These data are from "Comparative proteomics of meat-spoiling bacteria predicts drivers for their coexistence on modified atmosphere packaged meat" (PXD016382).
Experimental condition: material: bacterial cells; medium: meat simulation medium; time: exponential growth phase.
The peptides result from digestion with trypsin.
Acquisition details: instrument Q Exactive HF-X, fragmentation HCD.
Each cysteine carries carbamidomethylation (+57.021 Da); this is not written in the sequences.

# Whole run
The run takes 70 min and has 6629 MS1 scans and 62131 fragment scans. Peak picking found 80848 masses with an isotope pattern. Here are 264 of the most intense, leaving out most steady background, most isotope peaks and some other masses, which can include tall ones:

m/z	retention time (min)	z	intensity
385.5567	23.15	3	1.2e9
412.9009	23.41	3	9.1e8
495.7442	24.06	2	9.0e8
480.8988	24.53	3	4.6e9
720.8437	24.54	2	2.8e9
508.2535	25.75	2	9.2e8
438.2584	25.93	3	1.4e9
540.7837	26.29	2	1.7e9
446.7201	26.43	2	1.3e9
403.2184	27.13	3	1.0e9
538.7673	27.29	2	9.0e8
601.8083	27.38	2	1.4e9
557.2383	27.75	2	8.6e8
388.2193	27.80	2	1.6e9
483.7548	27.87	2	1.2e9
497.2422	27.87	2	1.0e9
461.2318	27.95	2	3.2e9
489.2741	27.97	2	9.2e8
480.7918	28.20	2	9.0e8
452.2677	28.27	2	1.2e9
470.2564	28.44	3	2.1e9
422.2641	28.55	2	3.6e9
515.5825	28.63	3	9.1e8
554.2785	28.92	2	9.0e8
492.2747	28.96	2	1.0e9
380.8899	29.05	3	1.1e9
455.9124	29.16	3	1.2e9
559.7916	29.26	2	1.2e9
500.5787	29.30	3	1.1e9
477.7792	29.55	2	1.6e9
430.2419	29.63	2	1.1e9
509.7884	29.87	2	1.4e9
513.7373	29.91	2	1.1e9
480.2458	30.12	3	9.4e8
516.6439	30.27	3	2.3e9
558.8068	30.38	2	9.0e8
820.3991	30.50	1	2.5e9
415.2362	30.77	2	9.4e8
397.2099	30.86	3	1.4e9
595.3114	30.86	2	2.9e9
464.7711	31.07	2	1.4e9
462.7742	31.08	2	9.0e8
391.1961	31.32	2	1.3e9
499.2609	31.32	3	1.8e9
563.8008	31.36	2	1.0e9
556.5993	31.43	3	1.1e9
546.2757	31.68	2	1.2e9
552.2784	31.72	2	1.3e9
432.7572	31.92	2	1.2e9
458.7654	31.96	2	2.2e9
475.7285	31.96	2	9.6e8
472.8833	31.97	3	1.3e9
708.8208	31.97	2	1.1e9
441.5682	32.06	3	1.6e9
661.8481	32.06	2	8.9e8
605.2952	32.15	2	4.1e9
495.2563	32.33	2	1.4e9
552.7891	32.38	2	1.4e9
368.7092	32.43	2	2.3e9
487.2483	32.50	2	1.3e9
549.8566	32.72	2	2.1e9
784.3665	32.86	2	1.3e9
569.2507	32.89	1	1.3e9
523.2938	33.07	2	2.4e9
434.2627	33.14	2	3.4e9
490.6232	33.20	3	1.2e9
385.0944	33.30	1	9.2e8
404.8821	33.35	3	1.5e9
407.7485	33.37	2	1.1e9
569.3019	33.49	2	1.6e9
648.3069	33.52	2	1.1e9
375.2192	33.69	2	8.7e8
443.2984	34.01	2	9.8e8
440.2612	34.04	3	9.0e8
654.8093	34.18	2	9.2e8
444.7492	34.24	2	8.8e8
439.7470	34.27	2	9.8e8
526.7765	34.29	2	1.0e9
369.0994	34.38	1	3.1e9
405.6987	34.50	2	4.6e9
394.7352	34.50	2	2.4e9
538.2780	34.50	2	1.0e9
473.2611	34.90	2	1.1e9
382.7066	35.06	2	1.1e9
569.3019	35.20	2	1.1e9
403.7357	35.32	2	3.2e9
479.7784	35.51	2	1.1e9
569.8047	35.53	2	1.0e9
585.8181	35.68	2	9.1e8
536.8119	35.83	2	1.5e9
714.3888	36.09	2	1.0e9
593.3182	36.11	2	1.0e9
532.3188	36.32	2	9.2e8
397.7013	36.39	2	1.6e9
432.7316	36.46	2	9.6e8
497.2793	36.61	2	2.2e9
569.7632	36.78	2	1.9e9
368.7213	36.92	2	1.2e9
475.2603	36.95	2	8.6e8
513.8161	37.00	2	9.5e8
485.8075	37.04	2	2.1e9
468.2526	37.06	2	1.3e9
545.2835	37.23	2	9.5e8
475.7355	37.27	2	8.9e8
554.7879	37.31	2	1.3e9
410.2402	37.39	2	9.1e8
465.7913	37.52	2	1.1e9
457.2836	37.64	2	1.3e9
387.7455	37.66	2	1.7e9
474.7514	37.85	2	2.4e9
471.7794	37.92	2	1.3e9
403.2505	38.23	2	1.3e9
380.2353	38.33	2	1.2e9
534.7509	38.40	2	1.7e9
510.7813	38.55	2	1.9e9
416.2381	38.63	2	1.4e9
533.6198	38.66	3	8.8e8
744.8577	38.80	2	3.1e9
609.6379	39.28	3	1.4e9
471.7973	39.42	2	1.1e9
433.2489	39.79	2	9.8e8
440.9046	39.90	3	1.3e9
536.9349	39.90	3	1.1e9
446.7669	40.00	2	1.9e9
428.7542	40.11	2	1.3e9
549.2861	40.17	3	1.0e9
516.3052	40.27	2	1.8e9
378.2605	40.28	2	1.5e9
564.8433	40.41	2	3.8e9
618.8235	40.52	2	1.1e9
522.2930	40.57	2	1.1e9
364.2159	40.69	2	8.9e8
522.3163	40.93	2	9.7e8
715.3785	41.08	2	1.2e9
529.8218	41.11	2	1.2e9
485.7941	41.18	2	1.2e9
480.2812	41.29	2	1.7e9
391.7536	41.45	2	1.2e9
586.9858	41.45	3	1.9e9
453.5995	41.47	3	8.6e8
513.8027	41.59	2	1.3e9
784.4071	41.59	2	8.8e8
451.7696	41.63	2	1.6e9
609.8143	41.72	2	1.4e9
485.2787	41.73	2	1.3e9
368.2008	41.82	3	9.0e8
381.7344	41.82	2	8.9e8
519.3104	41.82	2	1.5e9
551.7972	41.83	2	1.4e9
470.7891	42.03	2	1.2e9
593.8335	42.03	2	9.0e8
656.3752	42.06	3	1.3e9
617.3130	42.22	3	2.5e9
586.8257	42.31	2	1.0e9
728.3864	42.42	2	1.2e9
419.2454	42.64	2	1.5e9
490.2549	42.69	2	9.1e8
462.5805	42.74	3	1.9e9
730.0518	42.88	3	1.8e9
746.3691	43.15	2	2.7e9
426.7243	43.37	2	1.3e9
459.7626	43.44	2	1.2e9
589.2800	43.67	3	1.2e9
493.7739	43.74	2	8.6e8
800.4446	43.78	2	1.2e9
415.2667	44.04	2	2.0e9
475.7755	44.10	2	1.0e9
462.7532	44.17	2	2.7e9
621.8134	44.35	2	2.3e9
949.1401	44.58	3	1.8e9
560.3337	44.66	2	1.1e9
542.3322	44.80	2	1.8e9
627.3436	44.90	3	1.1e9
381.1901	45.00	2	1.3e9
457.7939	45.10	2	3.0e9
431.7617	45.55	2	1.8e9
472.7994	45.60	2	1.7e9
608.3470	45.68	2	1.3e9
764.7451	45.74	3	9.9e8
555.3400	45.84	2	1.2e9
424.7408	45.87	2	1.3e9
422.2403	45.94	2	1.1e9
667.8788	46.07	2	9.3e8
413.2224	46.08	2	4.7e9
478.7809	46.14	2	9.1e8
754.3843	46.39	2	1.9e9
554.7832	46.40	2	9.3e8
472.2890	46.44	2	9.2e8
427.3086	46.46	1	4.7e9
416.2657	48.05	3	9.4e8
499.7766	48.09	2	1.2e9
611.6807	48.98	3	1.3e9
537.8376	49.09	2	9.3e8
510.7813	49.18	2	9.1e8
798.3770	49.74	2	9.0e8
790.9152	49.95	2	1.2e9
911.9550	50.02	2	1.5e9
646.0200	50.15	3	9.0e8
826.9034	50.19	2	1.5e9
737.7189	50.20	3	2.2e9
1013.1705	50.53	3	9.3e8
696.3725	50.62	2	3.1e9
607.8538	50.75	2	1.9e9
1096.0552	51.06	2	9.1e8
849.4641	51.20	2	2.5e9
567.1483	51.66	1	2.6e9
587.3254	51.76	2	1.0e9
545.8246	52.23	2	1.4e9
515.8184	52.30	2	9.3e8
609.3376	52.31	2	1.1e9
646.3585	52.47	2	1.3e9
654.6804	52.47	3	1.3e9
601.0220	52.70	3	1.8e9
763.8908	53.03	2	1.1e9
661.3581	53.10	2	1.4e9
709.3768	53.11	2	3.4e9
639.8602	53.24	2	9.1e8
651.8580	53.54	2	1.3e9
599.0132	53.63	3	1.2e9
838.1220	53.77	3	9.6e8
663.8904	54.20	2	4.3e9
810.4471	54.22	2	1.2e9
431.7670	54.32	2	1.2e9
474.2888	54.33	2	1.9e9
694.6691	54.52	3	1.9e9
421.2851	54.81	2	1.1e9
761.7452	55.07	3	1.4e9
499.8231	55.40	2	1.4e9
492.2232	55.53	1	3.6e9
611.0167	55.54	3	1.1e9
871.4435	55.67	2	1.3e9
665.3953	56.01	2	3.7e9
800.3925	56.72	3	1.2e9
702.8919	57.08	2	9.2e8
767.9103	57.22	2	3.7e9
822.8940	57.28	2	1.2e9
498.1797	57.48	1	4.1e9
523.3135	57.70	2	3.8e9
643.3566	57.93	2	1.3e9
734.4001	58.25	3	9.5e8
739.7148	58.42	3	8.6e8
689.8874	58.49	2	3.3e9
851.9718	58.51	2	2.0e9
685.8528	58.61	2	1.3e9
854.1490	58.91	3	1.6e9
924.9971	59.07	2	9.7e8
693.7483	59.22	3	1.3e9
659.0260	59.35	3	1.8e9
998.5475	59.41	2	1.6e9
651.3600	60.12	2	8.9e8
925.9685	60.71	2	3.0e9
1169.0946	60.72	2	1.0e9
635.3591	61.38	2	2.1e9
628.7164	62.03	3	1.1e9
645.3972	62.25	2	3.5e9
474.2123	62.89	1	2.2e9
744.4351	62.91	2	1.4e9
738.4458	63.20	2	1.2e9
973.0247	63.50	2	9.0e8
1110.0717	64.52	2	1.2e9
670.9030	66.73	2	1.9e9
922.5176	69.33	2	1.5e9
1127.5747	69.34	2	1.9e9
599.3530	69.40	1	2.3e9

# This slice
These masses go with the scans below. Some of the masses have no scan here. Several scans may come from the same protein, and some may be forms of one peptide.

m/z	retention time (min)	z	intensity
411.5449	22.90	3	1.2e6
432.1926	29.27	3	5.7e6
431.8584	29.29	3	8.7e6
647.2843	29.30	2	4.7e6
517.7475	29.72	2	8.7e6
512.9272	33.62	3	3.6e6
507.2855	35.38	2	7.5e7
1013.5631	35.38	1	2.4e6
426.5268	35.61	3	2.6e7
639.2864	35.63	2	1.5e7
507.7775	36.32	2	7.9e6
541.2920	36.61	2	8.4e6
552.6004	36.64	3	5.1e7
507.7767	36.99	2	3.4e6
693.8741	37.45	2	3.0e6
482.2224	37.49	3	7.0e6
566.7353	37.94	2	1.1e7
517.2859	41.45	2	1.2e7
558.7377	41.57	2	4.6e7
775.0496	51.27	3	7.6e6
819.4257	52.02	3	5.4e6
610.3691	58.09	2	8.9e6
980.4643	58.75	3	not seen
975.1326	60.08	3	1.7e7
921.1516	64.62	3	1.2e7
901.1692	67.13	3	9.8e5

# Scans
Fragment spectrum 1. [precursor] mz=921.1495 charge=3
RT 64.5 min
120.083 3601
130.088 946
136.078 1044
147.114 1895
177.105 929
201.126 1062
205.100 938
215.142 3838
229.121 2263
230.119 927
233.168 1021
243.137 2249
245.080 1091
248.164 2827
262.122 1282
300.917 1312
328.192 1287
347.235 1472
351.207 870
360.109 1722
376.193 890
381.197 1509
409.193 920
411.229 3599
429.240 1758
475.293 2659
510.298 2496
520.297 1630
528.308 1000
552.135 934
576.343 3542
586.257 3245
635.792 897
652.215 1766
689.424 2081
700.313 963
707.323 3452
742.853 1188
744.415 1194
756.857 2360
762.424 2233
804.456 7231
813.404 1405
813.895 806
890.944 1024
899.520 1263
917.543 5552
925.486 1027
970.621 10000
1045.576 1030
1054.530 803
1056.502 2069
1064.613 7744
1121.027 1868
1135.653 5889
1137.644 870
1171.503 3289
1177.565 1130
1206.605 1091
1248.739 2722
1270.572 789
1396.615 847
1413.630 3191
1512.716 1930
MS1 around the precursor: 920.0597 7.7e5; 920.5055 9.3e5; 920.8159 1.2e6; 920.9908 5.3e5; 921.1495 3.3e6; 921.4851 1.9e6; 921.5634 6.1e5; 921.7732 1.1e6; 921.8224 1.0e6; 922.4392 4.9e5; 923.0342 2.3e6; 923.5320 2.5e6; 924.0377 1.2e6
Fragment annotation: 147.11 is y(1) +K | 248.16 is y(2) +T | 347.24 is y(3) +V | 475.29 is y(4) +Q | 576.34 is y(5) +T | 689.42 is y(6) +I | 804.46 is y(7) +D | 917.54 is y(8) +L | 1064.61 is y(9) +F | 1135.65 is y(10) +A | 1248.74 is y(11) +L | 243.14 is b(2) +EI | 762.42 is b(7) | 925.49 is b(8) +Y | 1054.53 is b(9) +E | 1413.63 is b(12) +DED | 707.32 is b(12)^2 | 1512.72 is b(13) +V | 756.86 is b(13)^2 | 813.40 is b(14)^2 +L | 130.09 is y(1)-NH3 | 744.42 is b(7)-H2O | 215.14 is a(2) | 201.13 is internal VT | 229.12 is internal LD | 230.12 is internal TQ | 245.08 is internal ED | 328.19 is internal DVL | 360.11 is internal DED | 376.19 is internal FLD | 520.30 is internal PSHVV | 120.08 is immonium F | 136.08 is immonium Y
Proposed sequence: EIPSHVVYEDEDVLAFLDITQVTK with an M+1 precursor - 99%
Protein: HIT family protein (RAK27_15615, A0AAW9KD90)

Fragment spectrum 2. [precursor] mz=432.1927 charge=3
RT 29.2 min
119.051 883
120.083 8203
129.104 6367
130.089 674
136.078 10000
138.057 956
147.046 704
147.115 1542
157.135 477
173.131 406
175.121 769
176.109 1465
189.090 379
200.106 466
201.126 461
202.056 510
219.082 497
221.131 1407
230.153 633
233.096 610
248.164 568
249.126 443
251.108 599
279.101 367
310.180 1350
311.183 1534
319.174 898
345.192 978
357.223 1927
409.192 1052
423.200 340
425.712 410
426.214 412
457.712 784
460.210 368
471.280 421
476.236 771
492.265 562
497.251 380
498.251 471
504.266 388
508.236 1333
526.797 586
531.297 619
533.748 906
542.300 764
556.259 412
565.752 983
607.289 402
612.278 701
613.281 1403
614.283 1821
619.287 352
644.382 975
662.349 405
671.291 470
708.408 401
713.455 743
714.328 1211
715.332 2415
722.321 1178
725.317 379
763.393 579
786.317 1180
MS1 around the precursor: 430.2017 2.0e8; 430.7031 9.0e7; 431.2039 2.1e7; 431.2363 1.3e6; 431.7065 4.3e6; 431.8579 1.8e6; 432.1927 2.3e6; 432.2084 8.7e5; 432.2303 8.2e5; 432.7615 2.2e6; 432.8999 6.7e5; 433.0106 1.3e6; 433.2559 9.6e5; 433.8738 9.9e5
Fragment annotation: 175.12 is y(1) +R | 409.19 is y(3) +SM(ox) | 556.26 is y(4) +F | 671.29 is y(5) +D | 786.32 is y(6) +D | 457.71 is y(7)^2 +K | 508.24 is y(8)^2 +T | 565.75 is y(9)^2 +D | 279.10 is b(2) +YD | 345.19 is y(3)-CH4SO | 492.27 is y(4)-CH4SO | 607.29 is y(5)-CH4SO | 722.32 is y(6)-CH4SO | 425.71 is y(7)-CH4SO^2 | 476.24 is y(8)-CH4SO^2 | 533.75 is y(9)-CH4SO^2 | 251.11 is a(2) | 460.21 is internal DTKD | 120.08 is immonium F | 136.08 is immonium Y | 426.21 is y(7)-CH4SO^2 isotope
Proposed sequence: YDTKDDFSM(ox)R with an M+1 precursor - 99%
Protein: HIT family protein (RAK27_15615, A0AAW9KD90)

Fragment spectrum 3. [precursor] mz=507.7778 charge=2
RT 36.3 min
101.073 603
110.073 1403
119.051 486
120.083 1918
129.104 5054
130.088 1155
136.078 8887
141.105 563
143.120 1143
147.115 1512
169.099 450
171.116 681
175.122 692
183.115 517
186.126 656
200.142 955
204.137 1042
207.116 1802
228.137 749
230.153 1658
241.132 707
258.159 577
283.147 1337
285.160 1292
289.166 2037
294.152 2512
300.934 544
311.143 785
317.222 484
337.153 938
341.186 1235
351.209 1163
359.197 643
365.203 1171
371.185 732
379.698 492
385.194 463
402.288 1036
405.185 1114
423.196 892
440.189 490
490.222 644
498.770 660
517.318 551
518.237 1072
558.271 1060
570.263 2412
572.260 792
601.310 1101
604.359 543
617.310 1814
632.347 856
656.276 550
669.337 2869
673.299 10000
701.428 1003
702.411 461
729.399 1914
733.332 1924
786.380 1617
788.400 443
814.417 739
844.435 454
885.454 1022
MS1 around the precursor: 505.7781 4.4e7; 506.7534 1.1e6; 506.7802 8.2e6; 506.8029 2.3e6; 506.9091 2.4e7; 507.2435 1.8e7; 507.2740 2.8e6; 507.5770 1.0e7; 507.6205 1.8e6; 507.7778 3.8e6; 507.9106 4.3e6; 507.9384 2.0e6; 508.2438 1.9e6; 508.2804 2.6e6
Fragment annotation: 175.12 is y(1) +R | 289.17 is y(2) +N | 518.24 is y(4) +NN(deam) | 617.31 is y(5) +V | 844.44 is y(7) +NI | 171.12 is b(2) +GL | 285.16 is b(3) +N | 143.12 is a(2) | 498.77 is precursor-H2O^2
Proposed sequence: GLNIVNN(deam)NR - 60% or GLNIVN(deam)NNR - 20%
The fragments leave the site open.
Protein: HIT family protein (RAK27_15615, A0AAW9KD90), if the peptide is right

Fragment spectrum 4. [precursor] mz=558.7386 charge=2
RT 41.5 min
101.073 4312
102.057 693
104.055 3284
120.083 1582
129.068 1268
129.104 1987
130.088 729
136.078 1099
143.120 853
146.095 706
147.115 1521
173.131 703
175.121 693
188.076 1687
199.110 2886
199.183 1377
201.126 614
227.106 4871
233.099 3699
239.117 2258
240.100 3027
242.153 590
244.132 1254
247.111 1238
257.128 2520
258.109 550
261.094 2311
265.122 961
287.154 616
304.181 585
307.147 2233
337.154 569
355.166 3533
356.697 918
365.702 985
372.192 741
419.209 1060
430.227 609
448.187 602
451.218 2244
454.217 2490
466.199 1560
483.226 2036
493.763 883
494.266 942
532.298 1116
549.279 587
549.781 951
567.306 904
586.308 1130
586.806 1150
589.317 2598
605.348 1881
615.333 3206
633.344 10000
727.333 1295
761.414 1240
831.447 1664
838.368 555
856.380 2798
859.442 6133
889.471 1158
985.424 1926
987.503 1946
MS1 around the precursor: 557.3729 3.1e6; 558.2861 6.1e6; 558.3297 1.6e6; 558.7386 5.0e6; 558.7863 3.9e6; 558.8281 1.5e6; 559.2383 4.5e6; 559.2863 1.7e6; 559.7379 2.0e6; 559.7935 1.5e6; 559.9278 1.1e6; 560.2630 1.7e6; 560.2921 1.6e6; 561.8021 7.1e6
Fragment annotation: 147.12 is y(1) +K | 307.15 is y(2) +C | 454.22 is y(3) +F | 567.31 is y(4) +I | 727.33 is y(5) +C | 856.38 is y(6) +E | 985.42 is y(7) +E | 261.09 is b(2) +ME | 129.10 is y(1)-H2O | 130.09 is y(1)-NH3 | 838.37 is y(6)-H2O | 233.10 is a(2) | 102.06 is immonium E | 104.06 is immonium M | 120.08 is immonium F
Proposed sequence: MEECIFCK - 99%
Protein: HIT family protein (RAK27_15615, A0AAW9KD90)

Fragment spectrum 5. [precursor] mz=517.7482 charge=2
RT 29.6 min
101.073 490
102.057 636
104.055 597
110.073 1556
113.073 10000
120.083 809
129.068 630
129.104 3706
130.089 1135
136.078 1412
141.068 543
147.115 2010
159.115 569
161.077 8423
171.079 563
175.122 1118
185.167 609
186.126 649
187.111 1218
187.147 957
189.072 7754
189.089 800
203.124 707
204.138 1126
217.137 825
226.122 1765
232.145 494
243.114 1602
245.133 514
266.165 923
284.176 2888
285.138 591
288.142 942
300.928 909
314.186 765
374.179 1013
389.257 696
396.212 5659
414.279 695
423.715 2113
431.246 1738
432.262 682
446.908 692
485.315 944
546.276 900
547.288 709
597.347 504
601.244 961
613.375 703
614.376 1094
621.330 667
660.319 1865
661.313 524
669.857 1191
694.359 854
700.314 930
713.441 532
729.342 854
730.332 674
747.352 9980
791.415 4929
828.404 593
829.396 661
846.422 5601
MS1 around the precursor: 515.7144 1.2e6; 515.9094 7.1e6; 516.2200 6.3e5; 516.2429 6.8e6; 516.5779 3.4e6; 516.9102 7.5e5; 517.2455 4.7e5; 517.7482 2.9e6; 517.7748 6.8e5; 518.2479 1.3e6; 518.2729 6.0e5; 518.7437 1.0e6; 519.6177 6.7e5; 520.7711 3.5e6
Fragment annotation: 147.12 is y(1) +K | 284.18 is y(2) +H | 431.25 is y(3) +F | 546.28 is y(4) +D | 660.32 is y(5) +N | 747.35 is y(6) +S | 374.18 is y(6)^2 | 846.42 is y(7) +V | 423.72 is y(7)^2 | 189.07 is b(2) +GM | 288.14 is b(3) +V | 129.10 is y(1)-H2O | 130.09 is y(1)-NH3 | 266.17 is y(2)-H2O | 729.34 is y(6)-H2O | 730.33 is y(6)-NH3 | 828.40 is y(7)-H2O | 829.40 is y(7)-NH3 | 161.08 is a(2) | 159.12 is internal VS-CO | 187.11 is internal VS | 285.14 is internal FH | 104.06 is immonium M | 110.07 is immonium H | 120.08 is immonium F
Proposed sequence: GMVSNDFHK - 99%
Protein: Nitroreductase family protein (RAK27_01515, A0AAW9K0M6)
Probable co-eluting peptide: GSVPFDKER [z=2] - 175.12 is y(1) | 432.26 is y(3) | 547.29 is y(4) | 694.36 is y(5) | 791.42 is y(6)

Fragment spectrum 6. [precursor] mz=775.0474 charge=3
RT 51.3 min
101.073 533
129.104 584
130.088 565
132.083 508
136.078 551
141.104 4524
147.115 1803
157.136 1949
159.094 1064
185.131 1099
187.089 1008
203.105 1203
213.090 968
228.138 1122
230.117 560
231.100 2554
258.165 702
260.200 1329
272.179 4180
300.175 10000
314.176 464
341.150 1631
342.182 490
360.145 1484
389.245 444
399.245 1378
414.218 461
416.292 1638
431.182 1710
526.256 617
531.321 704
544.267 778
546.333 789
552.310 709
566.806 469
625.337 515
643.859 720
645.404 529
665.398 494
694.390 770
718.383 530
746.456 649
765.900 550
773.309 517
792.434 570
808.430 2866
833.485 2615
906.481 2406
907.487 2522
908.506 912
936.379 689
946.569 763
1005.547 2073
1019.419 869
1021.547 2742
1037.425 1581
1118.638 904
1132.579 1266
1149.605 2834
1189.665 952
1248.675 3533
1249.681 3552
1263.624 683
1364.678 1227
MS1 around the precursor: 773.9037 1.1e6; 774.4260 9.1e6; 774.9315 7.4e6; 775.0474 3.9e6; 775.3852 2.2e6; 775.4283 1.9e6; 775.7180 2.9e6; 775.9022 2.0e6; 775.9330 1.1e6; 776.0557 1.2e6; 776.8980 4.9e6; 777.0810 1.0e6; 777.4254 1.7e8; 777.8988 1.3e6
Fragment annotation: 147.12 is y(1) +K | 260.20 is y(2) +I | 546.33 is y(5) +AQS | 645.40 is y(6) +V | 746.46 is y(7) +T | 833.49 is y(8) +S | 946.57 is y(9) +L | 1189.67 is y(11) +DQ | 643.86 is y(12)^2 +P | 694.39 is y(13)^2 +T | 773.31 is b(7) | 936.38 is b(8) +Y | 1037.43 is b(9) +T | 129.10 is y(1)-H2O | 130.09 is y(1)-NH3 | 187.09 is b(2)-H2O | 1019.42 is b(9)-H2O | 101.07 is immonium Q | 136.08 is immonium Y
Proposed sequence: FGNHMADYTPDQLSTVAQSIK - 99%
Protein: HIT family protein (RAK27_15615, A0AAW9KD90)
Probable co-eluting peptide: IWVQNVNYDGVIK [z=2] - 300.18 is b(2) | 399.25 is b(3) | 416.29 is y(4) | 531.32 is y(5) | 808.43 is y(7) | 1021.55 is y(9) | 1149.61 is y(10) | 1248.68 is y(11)

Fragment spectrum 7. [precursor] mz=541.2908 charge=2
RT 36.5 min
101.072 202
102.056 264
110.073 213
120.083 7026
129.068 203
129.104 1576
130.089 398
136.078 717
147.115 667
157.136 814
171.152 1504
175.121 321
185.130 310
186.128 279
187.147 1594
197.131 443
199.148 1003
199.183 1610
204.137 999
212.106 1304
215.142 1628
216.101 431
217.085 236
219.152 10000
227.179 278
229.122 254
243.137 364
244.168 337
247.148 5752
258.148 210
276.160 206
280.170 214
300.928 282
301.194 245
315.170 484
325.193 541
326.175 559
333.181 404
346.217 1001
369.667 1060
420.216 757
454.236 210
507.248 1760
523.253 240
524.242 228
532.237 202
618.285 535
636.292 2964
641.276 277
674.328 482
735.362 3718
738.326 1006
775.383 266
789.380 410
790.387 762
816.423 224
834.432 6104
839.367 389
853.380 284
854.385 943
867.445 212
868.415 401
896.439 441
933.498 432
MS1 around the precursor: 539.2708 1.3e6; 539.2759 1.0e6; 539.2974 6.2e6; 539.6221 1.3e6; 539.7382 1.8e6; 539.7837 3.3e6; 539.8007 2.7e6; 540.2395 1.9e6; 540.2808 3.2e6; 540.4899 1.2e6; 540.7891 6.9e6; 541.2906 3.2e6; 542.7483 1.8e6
Fragment annotation: 147.12 is y(1) +K | 204.14 is y(2) +G | 333.18 is y(3) +E | 420.22 is y(4) +S | 507.25 is y(5) +S | 636.29 is y(6) +E | 735.36 is y(7) +V | 834.43 is y(8) +V | 933.50 is y(9) +V | 247.15 is b(2) +FV | 346.22 is b(3) +V | 129.10 is y(1)-H2O | 130.09 is y(1)-NH3 | 186.13 is y(2)-H2O | 315.17 is y(3)-H2O | 618.29 is y(6)-H2O | 816.42 is y(8)-H2O | 219.15 is a(2) | 171.15 is internal VV-CO | 199.15 is internal VV | 217.09 is internal ES | 229.12 is internal VE | 102.06 is immonium E | 120.08 is immonium F
Proposed sequence: FVVVESSEGK with an M+1 precursor - 99%
Protein: Nitroreductase family protein (RAK27_01515, A0AAW9K0M6)

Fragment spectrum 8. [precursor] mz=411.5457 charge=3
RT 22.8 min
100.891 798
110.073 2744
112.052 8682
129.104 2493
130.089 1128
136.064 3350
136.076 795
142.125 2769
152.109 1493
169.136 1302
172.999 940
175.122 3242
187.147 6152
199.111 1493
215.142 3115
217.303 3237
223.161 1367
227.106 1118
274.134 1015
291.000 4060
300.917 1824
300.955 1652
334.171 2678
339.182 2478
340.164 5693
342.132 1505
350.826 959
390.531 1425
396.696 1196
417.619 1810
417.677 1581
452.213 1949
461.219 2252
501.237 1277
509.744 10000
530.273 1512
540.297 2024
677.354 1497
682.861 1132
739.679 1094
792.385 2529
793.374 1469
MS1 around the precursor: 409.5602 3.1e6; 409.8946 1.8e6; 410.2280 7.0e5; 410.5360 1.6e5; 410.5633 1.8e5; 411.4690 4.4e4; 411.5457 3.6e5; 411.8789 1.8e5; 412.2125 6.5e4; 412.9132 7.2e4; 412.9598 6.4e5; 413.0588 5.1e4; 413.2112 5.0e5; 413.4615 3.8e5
Fragment annotation: 175.12 is y(1) +R | 540.30 is y(4) +EHV | 677.35 is y(5) +H | 339.18 is y(5)^2 | 792.39 is y(6) +D | 396.70 is y(6)^2 | 461.22 is y(7)^2 +E | 509.74 is y(8)^2 +P | 340.16 is y(8)^3 | 215.14 is b(2) +LT | 452.21 is y(7)-H2O^2 | 501.24 is y(8)-NH3^2 | 187.15 is a(2) | 342.13 is internal PED | 110.07 is immonium H
Proposed sequence: LTPEDHEHVR - 99%
Protein: Metal ABC transporter ATP-binding protein (RAK27_03920, A0AAW9K237)

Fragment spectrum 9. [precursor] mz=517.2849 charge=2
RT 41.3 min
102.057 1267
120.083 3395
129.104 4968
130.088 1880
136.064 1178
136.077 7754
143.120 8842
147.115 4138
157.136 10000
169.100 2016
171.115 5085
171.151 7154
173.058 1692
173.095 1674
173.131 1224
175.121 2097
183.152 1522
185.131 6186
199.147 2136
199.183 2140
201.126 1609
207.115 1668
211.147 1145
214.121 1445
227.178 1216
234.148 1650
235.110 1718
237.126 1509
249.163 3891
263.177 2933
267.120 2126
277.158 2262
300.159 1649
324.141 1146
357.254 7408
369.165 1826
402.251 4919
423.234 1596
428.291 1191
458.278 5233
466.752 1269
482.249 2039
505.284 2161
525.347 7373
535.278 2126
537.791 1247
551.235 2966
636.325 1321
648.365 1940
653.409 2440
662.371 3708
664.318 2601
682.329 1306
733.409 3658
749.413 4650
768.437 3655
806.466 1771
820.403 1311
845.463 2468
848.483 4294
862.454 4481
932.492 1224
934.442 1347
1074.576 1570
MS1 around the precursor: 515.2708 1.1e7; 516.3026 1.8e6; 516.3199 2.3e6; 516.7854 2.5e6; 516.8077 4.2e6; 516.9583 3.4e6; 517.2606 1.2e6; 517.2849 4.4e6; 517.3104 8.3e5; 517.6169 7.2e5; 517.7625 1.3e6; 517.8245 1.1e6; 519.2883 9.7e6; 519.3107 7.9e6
Fragment annotation: 175.12 is y(1) +R | 458.28 is y(4) +PSV | 662.37 is y(6) +GF | 733.41 is y(7) +A | 862.45 is y(8) +E | 171.12 is b(2) +AV | 300.16 is b(3) +E | 143.12 is a(2) | 102.06 is immonium E | 120.08 is immonium F
Proposed sequence: AVEAGFPSVR with an M+1 precursor - 99%
Protein: Nitroreductase family protein (RAK27_01515, A0AAW9K0M6)

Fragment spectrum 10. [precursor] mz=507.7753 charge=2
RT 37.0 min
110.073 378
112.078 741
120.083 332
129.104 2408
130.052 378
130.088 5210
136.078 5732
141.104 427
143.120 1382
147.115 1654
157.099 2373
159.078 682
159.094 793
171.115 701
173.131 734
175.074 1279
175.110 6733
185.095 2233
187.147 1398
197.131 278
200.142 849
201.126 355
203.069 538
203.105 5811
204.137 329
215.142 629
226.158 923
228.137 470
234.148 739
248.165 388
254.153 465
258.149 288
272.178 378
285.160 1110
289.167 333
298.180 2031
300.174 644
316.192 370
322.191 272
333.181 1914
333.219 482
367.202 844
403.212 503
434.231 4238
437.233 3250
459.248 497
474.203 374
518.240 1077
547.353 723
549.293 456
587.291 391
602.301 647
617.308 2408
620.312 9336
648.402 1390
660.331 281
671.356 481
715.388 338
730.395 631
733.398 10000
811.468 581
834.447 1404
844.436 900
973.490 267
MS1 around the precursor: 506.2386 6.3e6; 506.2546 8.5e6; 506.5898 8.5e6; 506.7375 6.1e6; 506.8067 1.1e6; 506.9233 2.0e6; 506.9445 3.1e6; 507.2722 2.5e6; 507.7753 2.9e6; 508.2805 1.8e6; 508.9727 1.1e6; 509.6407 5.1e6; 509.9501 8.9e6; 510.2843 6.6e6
Fragment annotation: 289.17 is y(2) +NR | 403.21 is y(3) +N | 518.24 is y(4) +N(deam) | 617.31 is y(5) +V | 730.40 is y(6) +I | 844.44 is y(7) +N | 171.12 is b(2) +GL | 285.16 is b(3) +N | 143.12 is a(2)
Proposed sequence: GLNIVN(deam)NNR - 80%
Protein: HIT family protein (RAK27_15615, A0AAW9KD90), if the peptide is right

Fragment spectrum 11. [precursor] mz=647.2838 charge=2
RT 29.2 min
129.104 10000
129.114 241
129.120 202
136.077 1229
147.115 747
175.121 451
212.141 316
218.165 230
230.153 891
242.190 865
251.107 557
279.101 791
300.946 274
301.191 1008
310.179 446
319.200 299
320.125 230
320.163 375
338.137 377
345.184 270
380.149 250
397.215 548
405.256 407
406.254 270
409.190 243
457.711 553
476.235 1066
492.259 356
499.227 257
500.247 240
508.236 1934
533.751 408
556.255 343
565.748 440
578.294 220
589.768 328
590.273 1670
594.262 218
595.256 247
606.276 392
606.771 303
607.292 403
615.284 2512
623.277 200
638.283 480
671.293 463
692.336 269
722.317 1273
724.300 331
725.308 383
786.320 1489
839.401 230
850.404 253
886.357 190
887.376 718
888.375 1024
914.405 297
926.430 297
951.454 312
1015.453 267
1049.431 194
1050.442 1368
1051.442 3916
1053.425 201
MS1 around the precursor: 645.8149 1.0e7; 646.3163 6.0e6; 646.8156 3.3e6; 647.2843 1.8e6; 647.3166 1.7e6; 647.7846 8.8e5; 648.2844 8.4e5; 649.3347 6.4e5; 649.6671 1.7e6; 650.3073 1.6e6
Fragment annotation: 175.12 is y(1) +R | 409.19 is y(3) +SM(ox) | 556.26 is y(4) +F | 671.29 is y(5) +D | 786.32 is y(6) +D | 914.41 is y(7) +K | 457.71 is y(7)^2 | 1015.45 is y(8) +T | 565.75 is y(9)^2 +D | 279.10 is b(2) +YD | 380.15 is b(3) +T | 508.24 is b(4) +K | 623.28 is b(5) +D | 492.26 is y(4)-CH4SO | 607.29 is y(5)-CH4SO | 722.32 is y(6)-CH4SO | 499.23 is y(8)-H2O^2 | 533.75 is y(9)-CH4SO^2 | 251.11 is a(2) | 615.28 is precursor-CH4SO^2 | 638.28 is precursor-H2O^2 | 129.11 is immonium R | 136.08 is immonium Y
Proposed sequence: YDTKDDFSM(ox)R - 99%
Protein: HIT family protein (RAK27_15615, A0AAW9KD90)
Probable co-eluting peptide: IKYYECDATK [z=2] - 147.12 is y(1) | 242.19 is b(2) | 319.20 is y(3) | 405.26 is b(3) | 594.26 is y(5) | 1049.43 is y(8)

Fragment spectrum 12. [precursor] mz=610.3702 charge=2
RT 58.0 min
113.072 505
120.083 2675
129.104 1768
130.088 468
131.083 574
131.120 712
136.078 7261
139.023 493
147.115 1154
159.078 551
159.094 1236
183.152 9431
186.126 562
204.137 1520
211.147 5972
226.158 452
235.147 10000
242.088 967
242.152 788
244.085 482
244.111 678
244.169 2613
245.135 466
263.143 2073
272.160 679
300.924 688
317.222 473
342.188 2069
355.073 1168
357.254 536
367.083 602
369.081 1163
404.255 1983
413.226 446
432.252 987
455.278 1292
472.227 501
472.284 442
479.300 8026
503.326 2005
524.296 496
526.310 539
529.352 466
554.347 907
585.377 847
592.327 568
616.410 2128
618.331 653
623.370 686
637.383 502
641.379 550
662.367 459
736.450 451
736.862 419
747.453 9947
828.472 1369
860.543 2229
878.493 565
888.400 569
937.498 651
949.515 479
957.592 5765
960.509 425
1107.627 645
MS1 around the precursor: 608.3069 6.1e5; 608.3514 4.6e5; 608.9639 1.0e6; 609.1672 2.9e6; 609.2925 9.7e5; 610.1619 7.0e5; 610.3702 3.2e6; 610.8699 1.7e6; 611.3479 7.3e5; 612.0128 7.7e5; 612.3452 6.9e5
Fragment annotation: 147.12 is y(1) +K | 204.14 is y(2) +G | 317.22 is y(3) +I | 404.26 is y(4) +S | 503.33 is y(5) +V | 616.41 is y(6) +I | 747.45 is y(7) +M | 860.54 is y(8) +I | 957.59 is y(9) +P | 479.30 is y(9)^2 | 263.14 is b(2) +YV | 129.10 is y(1)-H2O | 130.09 is y(1)-NH3 | 186.13 is y(2)-H2O | 245.14 is b(2)-H2O | 342.19 is b(3)-H2O | 235.15 is a(2) | 183.15 is internal PI-CO | 211.15 is internal PI | 455.28 is internal PIMI | 554.35 is internal PIMIV | 641.38 is internal PIMIVS | 136.08 is immonium Y
Proposed sequence: YVPIMIVSIGK - 99%
Protein: Nitroreductase family protein (RAK27_01515, A0AAW9K0M6)

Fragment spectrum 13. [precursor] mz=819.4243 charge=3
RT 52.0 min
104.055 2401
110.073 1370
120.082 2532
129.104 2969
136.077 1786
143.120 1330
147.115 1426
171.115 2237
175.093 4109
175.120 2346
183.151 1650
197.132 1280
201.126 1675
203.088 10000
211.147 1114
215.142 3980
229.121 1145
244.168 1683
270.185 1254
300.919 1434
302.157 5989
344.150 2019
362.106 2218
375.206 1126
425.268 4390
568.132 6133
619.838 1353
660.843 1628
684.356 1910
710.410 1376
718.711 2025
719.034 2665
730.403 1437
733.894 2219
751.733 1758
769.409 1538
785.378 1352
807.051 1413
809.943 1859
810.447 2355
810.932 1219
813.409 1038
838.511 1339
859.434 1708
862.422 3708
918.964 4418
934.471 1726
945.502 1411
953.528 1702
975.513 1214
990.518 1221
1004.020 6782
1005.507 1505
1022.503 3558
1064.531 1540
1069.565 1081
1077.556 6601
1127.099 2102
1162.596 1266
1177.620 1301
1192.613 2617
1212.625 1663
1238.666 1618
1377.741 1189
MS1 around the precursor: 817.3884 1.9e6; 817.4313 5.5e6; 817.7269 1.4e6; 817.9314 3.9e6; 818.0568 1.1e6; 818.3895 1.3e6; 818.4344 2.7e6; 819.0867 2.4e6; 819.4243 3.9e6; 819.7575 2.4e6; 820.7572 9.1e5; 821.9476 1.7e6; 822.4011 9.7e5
Fragment annotation: none made
Proposed sequence: no reliable match

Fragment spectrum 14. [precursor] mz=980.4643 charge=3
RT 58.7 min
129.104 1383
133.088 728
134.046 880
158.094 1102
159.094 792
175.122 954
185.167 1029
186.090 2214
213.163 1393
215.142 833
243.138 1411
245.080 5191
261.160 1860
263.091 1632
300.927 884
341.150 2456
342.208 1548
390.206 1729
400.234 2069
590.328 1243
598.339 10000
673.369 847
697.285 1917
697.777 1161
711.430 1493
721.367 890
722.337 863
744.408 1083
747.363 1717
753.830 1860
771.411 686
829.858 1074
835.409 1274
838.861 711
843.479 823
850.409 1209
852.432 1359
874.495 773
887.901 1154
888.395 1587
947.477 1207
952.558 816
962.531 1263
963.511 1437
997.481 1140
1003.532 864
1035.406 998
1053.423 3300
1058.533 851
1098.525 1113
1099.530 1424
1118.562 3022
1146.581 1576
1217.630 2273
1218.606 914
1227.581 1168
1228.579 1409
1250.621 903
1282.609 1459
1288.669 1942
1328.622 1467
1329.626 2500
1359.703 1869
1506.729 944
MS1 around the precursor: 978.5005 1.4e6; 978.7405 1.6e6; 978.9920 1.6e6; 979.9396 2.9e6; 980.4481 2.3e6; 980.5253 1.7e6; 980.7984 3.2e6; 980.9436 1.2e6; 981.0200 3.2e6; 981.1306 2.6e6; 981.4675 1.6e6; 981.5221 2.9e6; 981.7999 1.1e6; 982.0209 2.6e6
Fragment annotation: 134.05 is y(1) +D | 263.09 is y(2) +E | 747.36 is y(6) | 947.48 is y(8) +SI | 1146.58 is y(10) +AQ | 1053.42 is b(9) | 697.29 is b(12)^2 +PDQ | 753.83 is b(13)^2 +L | 1282.61 is b(23)^2 | 245.08 is y(2)-H2O | 1035.41 is b(9)-H2O | 838.86 is b(15)-H2O^2 | 888.40 is b(16)-H2O^2 | 341.15 is internal PDQ
Proposed sequence: FGNHM(ox)ADYTPDQLSTVAQSIKNELED - 90%
Protein: HIT family protein (RAK27_15615, A0AAW9KD90)
Probable co-eluting peptide: VLELM(ox)AAVDEYIPTPQR [z=2] - 175.12 is y(1) | 213.16 is b(2) | 342.21 is b(3) | 400.23 is y(3) | 598.34 is y(5) | 673.37 is b(6) | 744.41 is b(7) | 843.48 is b(8) | 874.50 is y(7) | 1003.53 is y(8) | 1118.56 is y(9) | 1217.63 is y(10) | 1250.62 is b(11) | 1288.67 is y(11) | 1359.70 is y(12)

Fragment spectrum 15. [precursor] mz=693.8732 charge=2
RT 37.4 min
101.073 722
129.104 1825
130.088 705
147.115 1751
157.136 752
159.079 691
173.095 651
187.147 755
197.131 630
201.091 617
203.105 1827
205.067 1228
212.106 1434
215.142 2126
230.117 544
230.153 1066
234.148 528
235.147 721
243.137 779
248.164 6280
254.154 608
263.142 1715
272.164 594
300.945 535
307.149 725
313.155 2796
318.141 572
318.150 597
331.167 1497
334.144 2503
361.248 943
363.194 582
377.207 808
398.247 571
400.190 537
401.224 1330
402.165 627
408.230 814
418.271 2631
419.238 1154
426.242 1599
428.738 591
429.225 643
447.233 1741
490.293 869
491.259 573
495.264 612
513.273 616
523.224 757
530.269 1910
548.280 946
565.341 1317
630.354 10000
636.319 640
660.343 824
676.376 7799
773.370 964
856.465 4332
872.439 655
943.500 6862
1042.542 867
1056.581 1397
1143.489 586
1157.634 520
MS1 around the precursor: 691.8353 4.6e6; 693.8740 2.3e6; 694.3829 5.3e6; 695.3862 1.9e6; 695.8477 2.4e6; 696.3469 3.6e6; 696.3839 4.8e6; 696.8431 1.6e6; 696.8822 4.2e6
Fragment annotation: 147.12 is y(1) +K | 660.34 is y(6) | 856.47 is y(8) +PV | 428.74 is y(8)^2 | 943.50 is y(9) +S | 1056.58 is y(10) +I | 1157.63 is y(11) +T | 159.08 is b(2) +GT | 230.12 is b(3) +A | 331.17 is b(4) +T | 129.10 is y(1)-H2O | 130.09 is y(1)-NH3 | 212.11 is b(3)-H2O | 313.16 is b(4)-H2O | 426.24 is b(5)-H2O | 513.27 is b(6)-H2O | 400.19 is internal VNGE
Proposed sequence: GTATISPVNVNGEK - 99%
Protein: Metal ABC transporter ATP-binding protein (RAK27_03920, A0AAW9K237)

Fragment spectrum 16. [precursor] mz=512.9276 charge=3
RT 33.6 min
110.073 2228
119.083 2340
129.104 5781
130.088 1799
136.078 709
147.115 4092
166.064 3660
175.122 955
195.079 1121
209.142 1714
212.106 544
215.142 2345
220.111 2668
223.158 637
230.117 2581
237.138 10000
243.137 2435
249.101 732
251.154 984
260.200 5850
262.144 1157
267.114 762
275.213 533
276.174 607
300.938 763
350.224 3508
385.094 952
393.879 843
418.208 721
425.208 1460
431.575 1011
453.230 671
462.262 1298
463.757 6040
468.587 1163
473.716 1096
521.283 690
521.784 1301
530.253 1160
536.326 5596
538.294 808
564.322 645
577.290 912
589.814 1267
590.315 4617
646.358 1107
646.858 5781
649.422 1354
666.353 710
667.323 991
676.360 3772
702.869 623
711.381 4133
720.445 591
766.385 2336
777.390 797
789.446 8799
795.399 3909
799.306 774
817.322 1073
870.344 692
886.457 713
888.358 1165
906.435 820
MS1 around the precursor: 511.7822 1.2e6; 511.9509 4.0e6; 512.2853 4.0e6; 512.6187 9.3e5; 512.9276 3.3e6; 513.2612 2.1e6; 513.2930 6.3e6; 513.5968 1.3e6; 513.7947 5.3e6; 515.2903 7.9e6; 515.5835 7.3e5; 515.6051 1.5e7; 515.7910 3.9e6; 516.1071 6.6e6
Fragment annotation: 147.12 is y(1) +K | 275.21 is y(2) +K | 536.33 is y(5) +GGF | 649.42 is y(6) +I | 720.45 is y(7) +A | 267.11 is b(2) +EH | 817.32 is b(7) | 888.36 is b(8) +A | 129.10 is y(1)-H2O | 130.09 is y(1)-NH3 | 249.10 is b(2)-H2O | 799.31 is b(7)-H2O | 870.34 is b(8)-H2O | 110.07 is immonium H | 136.08 is immonium Y
Proposed sequence: EHGYDTNAIGGFKK - 90%
Protein: Nitroreductase family protein (RAK27_01515, A0AAW9K0M6)
Probable co-eluting peptide: VHIVDSDIK [z=2] - 237.14 is b(2) | 260.20 is y(2) | 350.22 is b(3) | 462.26 is y(4) | 564.32 is b(5) | 577.29 is y(5) | 676.36 is y(6) | 766.39 is b(7) | 789.45 is y(7)

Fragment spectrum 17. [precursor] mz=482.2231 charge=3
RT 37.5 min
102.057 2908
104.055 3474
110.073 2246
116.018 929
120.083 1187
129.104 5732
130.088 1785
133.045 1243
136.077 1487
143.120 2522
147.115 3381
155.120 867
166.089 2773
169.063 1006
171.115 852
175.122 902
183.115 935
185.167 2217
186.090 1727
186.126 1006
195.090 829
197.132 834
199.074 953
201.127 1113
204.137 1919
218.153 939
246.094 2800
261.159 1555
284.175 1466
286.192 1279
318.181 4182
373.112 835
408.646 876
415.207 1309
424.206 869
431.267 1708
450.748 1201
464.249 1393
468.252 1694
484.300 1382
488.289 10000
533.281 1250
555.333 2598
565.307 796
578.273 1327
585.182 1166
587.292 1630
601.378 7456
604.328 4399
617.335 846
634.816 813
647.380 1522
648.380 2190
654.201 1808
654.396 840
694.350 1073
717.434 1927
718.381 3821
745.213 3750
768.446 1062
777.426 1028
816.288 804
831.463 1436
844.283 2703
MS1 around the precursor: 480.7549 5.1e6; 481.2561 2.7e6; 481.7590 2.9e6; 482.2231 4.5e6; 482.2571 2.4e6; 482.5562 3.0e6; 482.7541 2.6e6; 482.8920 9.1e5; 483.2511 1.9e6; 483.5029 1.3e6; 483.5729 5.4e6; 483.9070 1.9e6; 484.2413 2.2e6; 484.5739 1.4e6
Fragment annotation: none made
Proposed sequence: no reliable match

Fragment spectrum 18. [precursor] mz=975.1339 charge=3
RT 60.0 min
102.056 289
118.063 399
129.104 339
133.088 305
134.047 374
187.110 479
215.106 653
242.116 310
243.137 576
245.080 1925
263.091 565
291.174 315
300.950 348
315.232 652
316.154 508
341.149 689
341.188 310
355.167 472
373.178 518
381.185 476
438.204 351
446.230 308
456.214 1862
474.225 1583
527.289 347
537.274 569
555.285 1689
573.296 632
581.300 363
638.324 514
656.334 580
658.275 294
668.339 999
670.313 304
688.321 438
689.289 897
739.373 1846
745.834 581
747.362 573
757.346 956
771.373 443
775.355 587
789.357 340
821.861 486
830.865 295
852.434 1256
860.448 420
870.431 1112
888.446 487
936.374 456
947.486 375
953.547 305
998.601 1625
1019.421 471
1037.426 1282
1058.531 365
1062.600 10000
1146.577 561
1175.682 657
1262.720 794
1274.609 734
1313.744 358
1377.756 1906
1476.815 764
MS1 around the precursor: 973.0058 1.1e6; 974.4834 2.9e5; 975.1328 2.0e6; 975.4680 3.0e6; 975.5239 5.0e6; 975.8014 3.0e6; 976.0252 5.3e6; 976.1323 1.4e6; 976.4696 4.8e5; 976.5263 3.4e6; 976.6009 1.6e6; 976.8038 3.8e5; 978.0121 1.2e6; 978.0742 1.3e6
Against scan 14, the neutral mass is about 15.99 Da lighter. The peaks in common include scan 14's y(1), y(2), y(6), y(8) and y(10). Moved by the same mass, divided by the ion's charge: scan 14's b(9) to 1037.43, b(12)^2 to 689.29, b(13)^2 to 745.83, b(23)^2 to 1274.61.
Fragment annotation: 134.05 is y(1) +D | 263.09 is y(2) +E | 747.36 is y(6) | 860.45 is y(7) +I | 947.49 is y(8) +S | 1146.58 is y(10) +AQ | 936.37 is b(8) | 1037.43 is b(9) +T | 689.29 is b(12)^2 +PDQ | 745.83 is b(13)^2 +L | 789.36 is b(14)^2 +S | 1274.61 is b(23)^2 | 245.08 is y(2)-H2O | 1019.42 is b(9)-H2O | 830.87 is b(15)-H2O^2 | 102.06 is immonium E
Proposed sequence: FGNHMADYTPDQLSTVAQSIKNELED - 90%
Protein: HIT family protein (RAK27_15615, A0AAW9KD90)
Probable co-eluting peptide: DVTGTVDSIPLIASSIM(ox)SK [z=2] - 215.11 is b(2) | 316.15 is b(3) | 373.18 is b(4) | 381.19 is y(3) | 474.23 is b(5) | 573.30 is b(6) | 581.30 is y(5) | 668.34 is y(6) | 688.32 is b(7) | 739.37 is y(7) | 775.36 is b(8) | 888.45 is b(9) | 1062.60 is y(10) | 1175.68 is y(11) | 1262.72 is y(12) | 1377.76 is y(13) | 1476.82 is y(14)

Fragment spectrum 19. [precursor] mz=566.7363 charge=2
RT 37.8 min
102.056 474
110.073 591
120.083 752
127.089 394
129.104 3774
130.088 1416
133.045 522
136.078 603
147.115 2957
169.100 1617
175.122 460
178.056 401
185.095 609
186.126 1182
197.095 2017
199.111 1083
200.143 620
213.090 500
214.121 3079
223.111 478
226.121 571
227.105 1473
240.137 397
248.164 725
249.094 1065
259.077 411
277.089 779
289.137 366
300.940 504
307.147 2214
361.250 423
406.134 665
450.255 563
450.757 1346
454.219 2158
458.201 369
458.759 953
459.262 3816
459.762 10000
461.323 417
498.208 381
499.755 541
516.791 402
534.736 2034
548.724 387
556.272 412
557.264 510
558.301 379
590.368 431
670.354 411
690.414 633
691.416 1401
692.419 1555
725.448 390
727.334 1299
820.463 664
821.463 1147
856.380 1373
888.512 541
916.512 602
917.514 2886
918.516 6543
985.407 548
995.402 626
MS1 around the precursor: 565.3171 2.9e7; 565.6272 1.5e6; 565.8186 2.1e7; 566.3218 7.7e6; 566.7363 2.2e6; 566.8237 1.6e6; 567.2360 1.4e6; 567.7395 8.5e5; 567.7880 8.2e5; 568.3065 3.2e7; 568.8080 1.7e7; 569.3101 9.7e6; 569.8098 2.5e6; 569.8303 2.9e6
Relative to scan 4, this peptide measures about 16.00 Da heavier. Recurring here: scan 4's y(1), y(2), y(3), y(5) and y(6). Shifted by that mass: that scan's b(2) to 277.09.
Fragment annotation: 147.12 is y(1) +K | 307.15 is y(2) +C | 454.22 is y(3) +F | 727.33 is y(5) +CI | 856.38 is y(6) +E | 277.09 is b(2) +M(ox)E | 406.13 is b(3) +E | 129.10 is y(1)-H2O | 130.09 is y(1)-NH3 | 289.14 is y(2)-H2O | 213.09 is b(2)-CH4SO | 259.08 is b(2)-H2O | 249.09 is a(2) | 534.74 is precursor-CH4SO^2 | 102.06 is immonium E | 120.08 is immonium F | 133.05 is immonium C(cam)
Proposed sequence: M(ox)EECIFCK - 99%
Protein: HIT family protein (RAK27_15615, A0AAW9KD90)

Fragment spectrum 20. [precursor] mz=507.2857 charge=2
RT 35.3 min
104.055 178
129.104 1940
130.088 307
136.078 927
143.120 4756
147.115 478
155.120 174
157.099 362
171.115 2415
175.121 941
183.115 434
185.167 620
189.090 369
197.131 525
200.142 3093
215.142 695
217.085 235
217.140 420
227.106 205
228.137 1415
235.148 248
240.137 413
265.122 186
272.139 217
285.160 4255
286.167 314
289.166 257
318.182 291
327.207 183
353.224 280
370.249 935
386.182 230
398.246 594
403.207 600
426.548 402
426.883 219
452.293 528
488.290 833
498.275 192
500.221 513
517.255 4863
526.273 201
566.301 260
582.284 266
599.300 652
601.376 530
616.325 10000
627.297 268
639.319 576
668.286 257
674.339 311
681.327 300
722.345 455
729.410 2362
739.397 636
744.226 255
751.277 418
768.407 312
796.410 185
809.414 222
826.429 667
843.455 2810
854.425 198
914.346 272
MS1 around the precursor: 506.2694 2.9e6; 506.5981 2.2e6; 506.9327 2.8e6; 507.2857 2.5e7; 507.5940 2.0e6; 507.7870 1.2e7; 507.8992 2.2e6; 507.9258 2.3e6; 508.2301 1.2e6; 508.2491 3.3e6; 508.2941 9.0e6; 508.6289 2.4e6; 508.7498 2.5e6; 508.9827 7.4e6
Fragment annotation: 175.12 is y(1) +R | 289.17 is y(2) +N | 403.21 is y(3) +N | 517.26 is y(4) +N | 616.33 is y(5) +V | 729.41 is y(6) +I | 843.46 is y(7) +N | 171.12 is b(2) +GL | 285.16 is b(3) +N | 398.25 is b(4) +I | 272.14 is y(2)-NH3 | 386.18 is y(3)-NH3 | 599.30 is y(5)-NH3 | 826.43 is y(7)-NH3 | 143.12 is a(2) | 370.25 is a(4) | 498.28 is precursor-H2O^2 | 200.14 is internal LN-CO | 228.14 is internal LN | 327.21 is internal NIV
Proposed sequence: GLNIVNNNR - 99%
Protein: HIT family protein (RAK27_15615, A0AAW9KD90)

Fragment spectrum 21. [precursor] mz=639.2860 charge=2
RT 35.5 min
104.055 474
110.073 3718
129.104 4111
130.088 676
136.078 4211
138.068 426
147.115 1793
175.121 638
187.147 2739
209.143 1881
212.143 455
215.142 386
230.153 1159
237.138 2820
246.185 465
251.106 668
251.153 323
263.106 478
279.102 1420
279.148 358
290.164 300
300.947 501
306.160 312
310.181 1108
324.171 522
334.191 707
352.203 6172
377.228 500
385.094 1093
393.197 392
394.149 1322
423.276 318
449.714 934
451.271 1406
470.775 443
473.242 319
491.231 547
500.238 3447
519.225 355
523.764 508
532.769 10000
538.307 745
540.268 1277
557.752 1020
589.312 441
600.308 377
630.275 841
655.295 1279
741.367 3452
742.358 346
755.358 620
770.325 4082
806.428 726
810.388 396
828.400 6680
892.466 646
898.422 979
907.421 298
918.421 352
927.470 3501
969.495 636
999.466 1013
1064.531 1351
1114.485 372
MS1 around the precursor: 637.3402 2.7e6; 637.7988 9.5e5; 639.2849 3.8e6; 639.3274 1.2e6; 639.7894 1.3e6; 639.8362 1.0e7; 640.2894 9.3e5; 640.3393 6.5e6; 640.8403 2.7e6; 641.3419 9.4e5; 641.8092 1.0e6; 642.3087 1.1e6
Against scan 11, the neutral mass is about 16.00 Da lighter. Recurring here: that scan's b(2) and y(1). Moved by the same mass: scan 11's y(3) to 393.20, y(4) to 540.27, y(5) to 655.30, y(6) to 770.33, y(7) to 898.42.
Fragment annotation: 175.12 is y(1) +R | 306.16 is y(2) +M | 393.20 is y(3) +S | 540.27 is y(4) +F | 655.30 is y(5) +D | 770.33 is y(6) +D | 898.42 is y(7) +K | 449.71 is y(7)^2 | 999.47 is y(8) +T | 500.24 is y(8)^2 | 557.75 is y(9)^2 +D | 279.10 is b(2) +YD | 491.23 is y(8)-H2O^2 | 251.11 is a(2) | 630.28 is precursor-H2O^2 | 104.06 is immonium M | 136.08 is immonium Y
Proposed sequence: YDTKDDFSMR - 99%
Protein: HIT family protein (RAK27_15615, A0AAW9KD90)

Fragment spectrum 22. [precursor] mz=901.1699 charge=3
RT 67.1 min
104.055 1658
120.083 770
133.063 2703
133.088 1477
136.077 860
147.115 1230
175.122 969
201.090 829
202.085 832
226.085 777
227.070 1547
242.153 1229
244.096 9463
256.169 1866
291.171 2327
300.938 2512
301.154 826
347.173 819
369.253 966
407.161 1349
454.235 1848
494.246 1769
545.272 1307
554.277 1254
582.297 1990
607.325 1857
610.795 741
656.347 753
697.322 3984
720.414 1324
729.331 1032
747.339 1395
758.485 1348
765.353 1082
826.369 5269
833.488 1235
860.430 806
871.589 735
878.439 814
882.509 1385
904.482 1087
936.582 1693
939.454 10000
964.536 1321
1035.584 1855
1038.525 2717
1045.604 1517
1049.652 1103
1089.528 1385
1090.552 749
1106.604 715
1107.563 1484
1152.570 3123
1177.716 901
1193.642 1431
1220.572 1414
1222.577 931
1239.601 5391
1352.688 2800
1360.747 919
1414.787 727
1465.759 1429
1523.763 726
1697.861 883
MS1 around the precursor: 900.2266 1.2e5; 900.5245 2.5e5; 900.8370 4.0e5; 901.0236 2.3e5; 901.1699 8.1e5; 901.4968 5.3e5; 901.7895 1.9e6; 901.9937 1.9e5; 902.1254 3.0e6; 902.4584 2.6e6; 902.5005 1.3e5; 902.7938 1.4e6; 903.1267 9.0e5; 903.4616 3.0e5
Fragment annotation: 175.12 is y(1) +R | 347.17 is y(3) +GD | 494.25 is y(4) +F | 607.33 is y(5) +L | 720.41 is y(6) +L | 833.49 is y(7) +I | 964.54 is y(8) +M | 1035.58 is y(9) +A | 1106.60 is y(10) +A | 1193.64 is y(11) +S | 1523.76 is y(14) +NDT | 936.58 is b(9) | 1049.65 is b(10) +L | 1177.72 is b(11) +Q | 104.06 is immonium M | 120.08 is immonium F
Proposed sequence: LRPLVGSNVLQNDTSAAMILLFGDR with an M+1 precursor - 90%
Protein: Nitroreductase family protein (RAK27_01515, A0AAW9K0M6)

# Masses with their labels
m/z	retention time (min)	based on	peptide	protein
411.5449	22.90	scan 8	LTPEDHEHVR	Metal ABC transporter ATP-binding protein (A0AAW9K237)
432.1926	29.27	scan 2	YDTKDDFSM(ox)R with an M+1 precursor	HIT family protein (A0AAW9KD90)
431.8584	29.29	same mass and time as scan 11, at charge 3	YDTKDDFSM(ox)R	HIT family protein (A0AAW9KD90)
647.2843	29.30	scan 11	YDTKDDFSM(ox)R	HIT family protein (A0AAW9KD90)
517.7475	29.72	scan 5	GMVSNDFHK	Nitroreductase family protein (A0AAW9K0M6)
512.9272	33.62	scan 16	EHGYDTNAIGGFKK	Nitroreductase family protein (A0AAW9K0M6)
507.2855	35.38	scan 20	GLNIVNNNR	HIT family protein (A0AAW9KD90)
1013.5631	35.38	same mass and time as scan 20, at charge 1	GLNIVNNNR	HIT family protein (A0AAW9KD90)
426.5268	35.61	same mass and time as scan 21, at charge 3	YDTKDDFSMR	HIT family protein (A0AAW9KD90)
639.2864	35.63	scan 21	YDTKDDFSMR	HIT family protein (A0AAW9KD90)
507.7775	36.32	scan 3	GLNIVNN(deam)NR (uncertain)	HIT family protein (A0AAW9KD90), if the peptide is right
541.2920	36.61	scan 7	FVVVESSEGK with an M+1 precursor	Nitroreductase family protein (A0AAW9K0M6)
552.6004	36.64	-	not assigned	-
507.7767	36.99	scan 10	GLNIVN(deam)NNR (uncertain)	HIT family protein (A0AAW9KD90), if the peptide is right
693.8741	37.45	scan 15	GTATISPVNVNGEK	Metal ABC transporter ATP-binding protein (A0AAW9K237)
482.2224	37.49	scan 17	not assigned	-
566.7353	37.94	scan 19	M(ox)EECIFCK	HIT family protein (A0AAW9KD90)
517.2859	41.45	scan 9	AVEAGFPSVR with an M+1 precursor	Nitroreductase family protein (A0AAW9K0M6)
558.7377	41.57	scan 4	MEECIFCK	HIT family protein (A0AAW9KD90)
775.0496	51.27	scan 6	FGNHMADYTPDQLSTVAQSIK	HIT family protein (A0AAW9KD90)
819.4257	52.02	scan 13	not assigned	-
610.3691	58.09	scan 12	YVPIMIVSIGK	Nitroreductase family protein (A0AAW9K0M6)
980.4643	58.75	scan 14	FGNHM(ox)ADYTPDQLSTVAQSIKNELED	HIT family protein (A0AAW9KD90)
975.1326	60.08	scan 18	FGNHMADYTPDQLSTVAQSIKNELED	HIT family protein (A0AAW9KD90)
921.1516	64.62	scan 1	EIPSHVVYEDEDVLAFLDITQVTK with an M+1 precursor	HIT family protein (A0AAW9KD90)
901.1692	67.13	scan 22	LRPLVGSNVLQNDTSAAMILLFGDR with an M+1 precursor	Nitroreductase family protein (A0AAW9K0M6)

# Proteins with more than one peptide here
- Scans 1, 2, 4, 6, 11, 14, 18, 19, 20 and 21: 6 peptides of HIT family protein (RAK27_15615, A0AAW9KD90). These scans cover residues 1-8, 13-36, 81-89 and 107-142 of its 142 residues. Scans 3 and 10 may belong here too.
- Scans 5, 7, 9, 12, 16 and 22: 6 peptides of Nitroreductase family protein (RAK27_01515, A0AAW9K0M6). These scans cover residues 2-10, 53-62, 65-89, 153-166 and 180-200 of its 210 residues.
- Scans 8 and 15: 2 peptides of Metal ABC transporter ATP-binding protein (RAK27_03920, A0AAW9K237). These scans cover residues 58-71 and 110-119 of its 235 residues.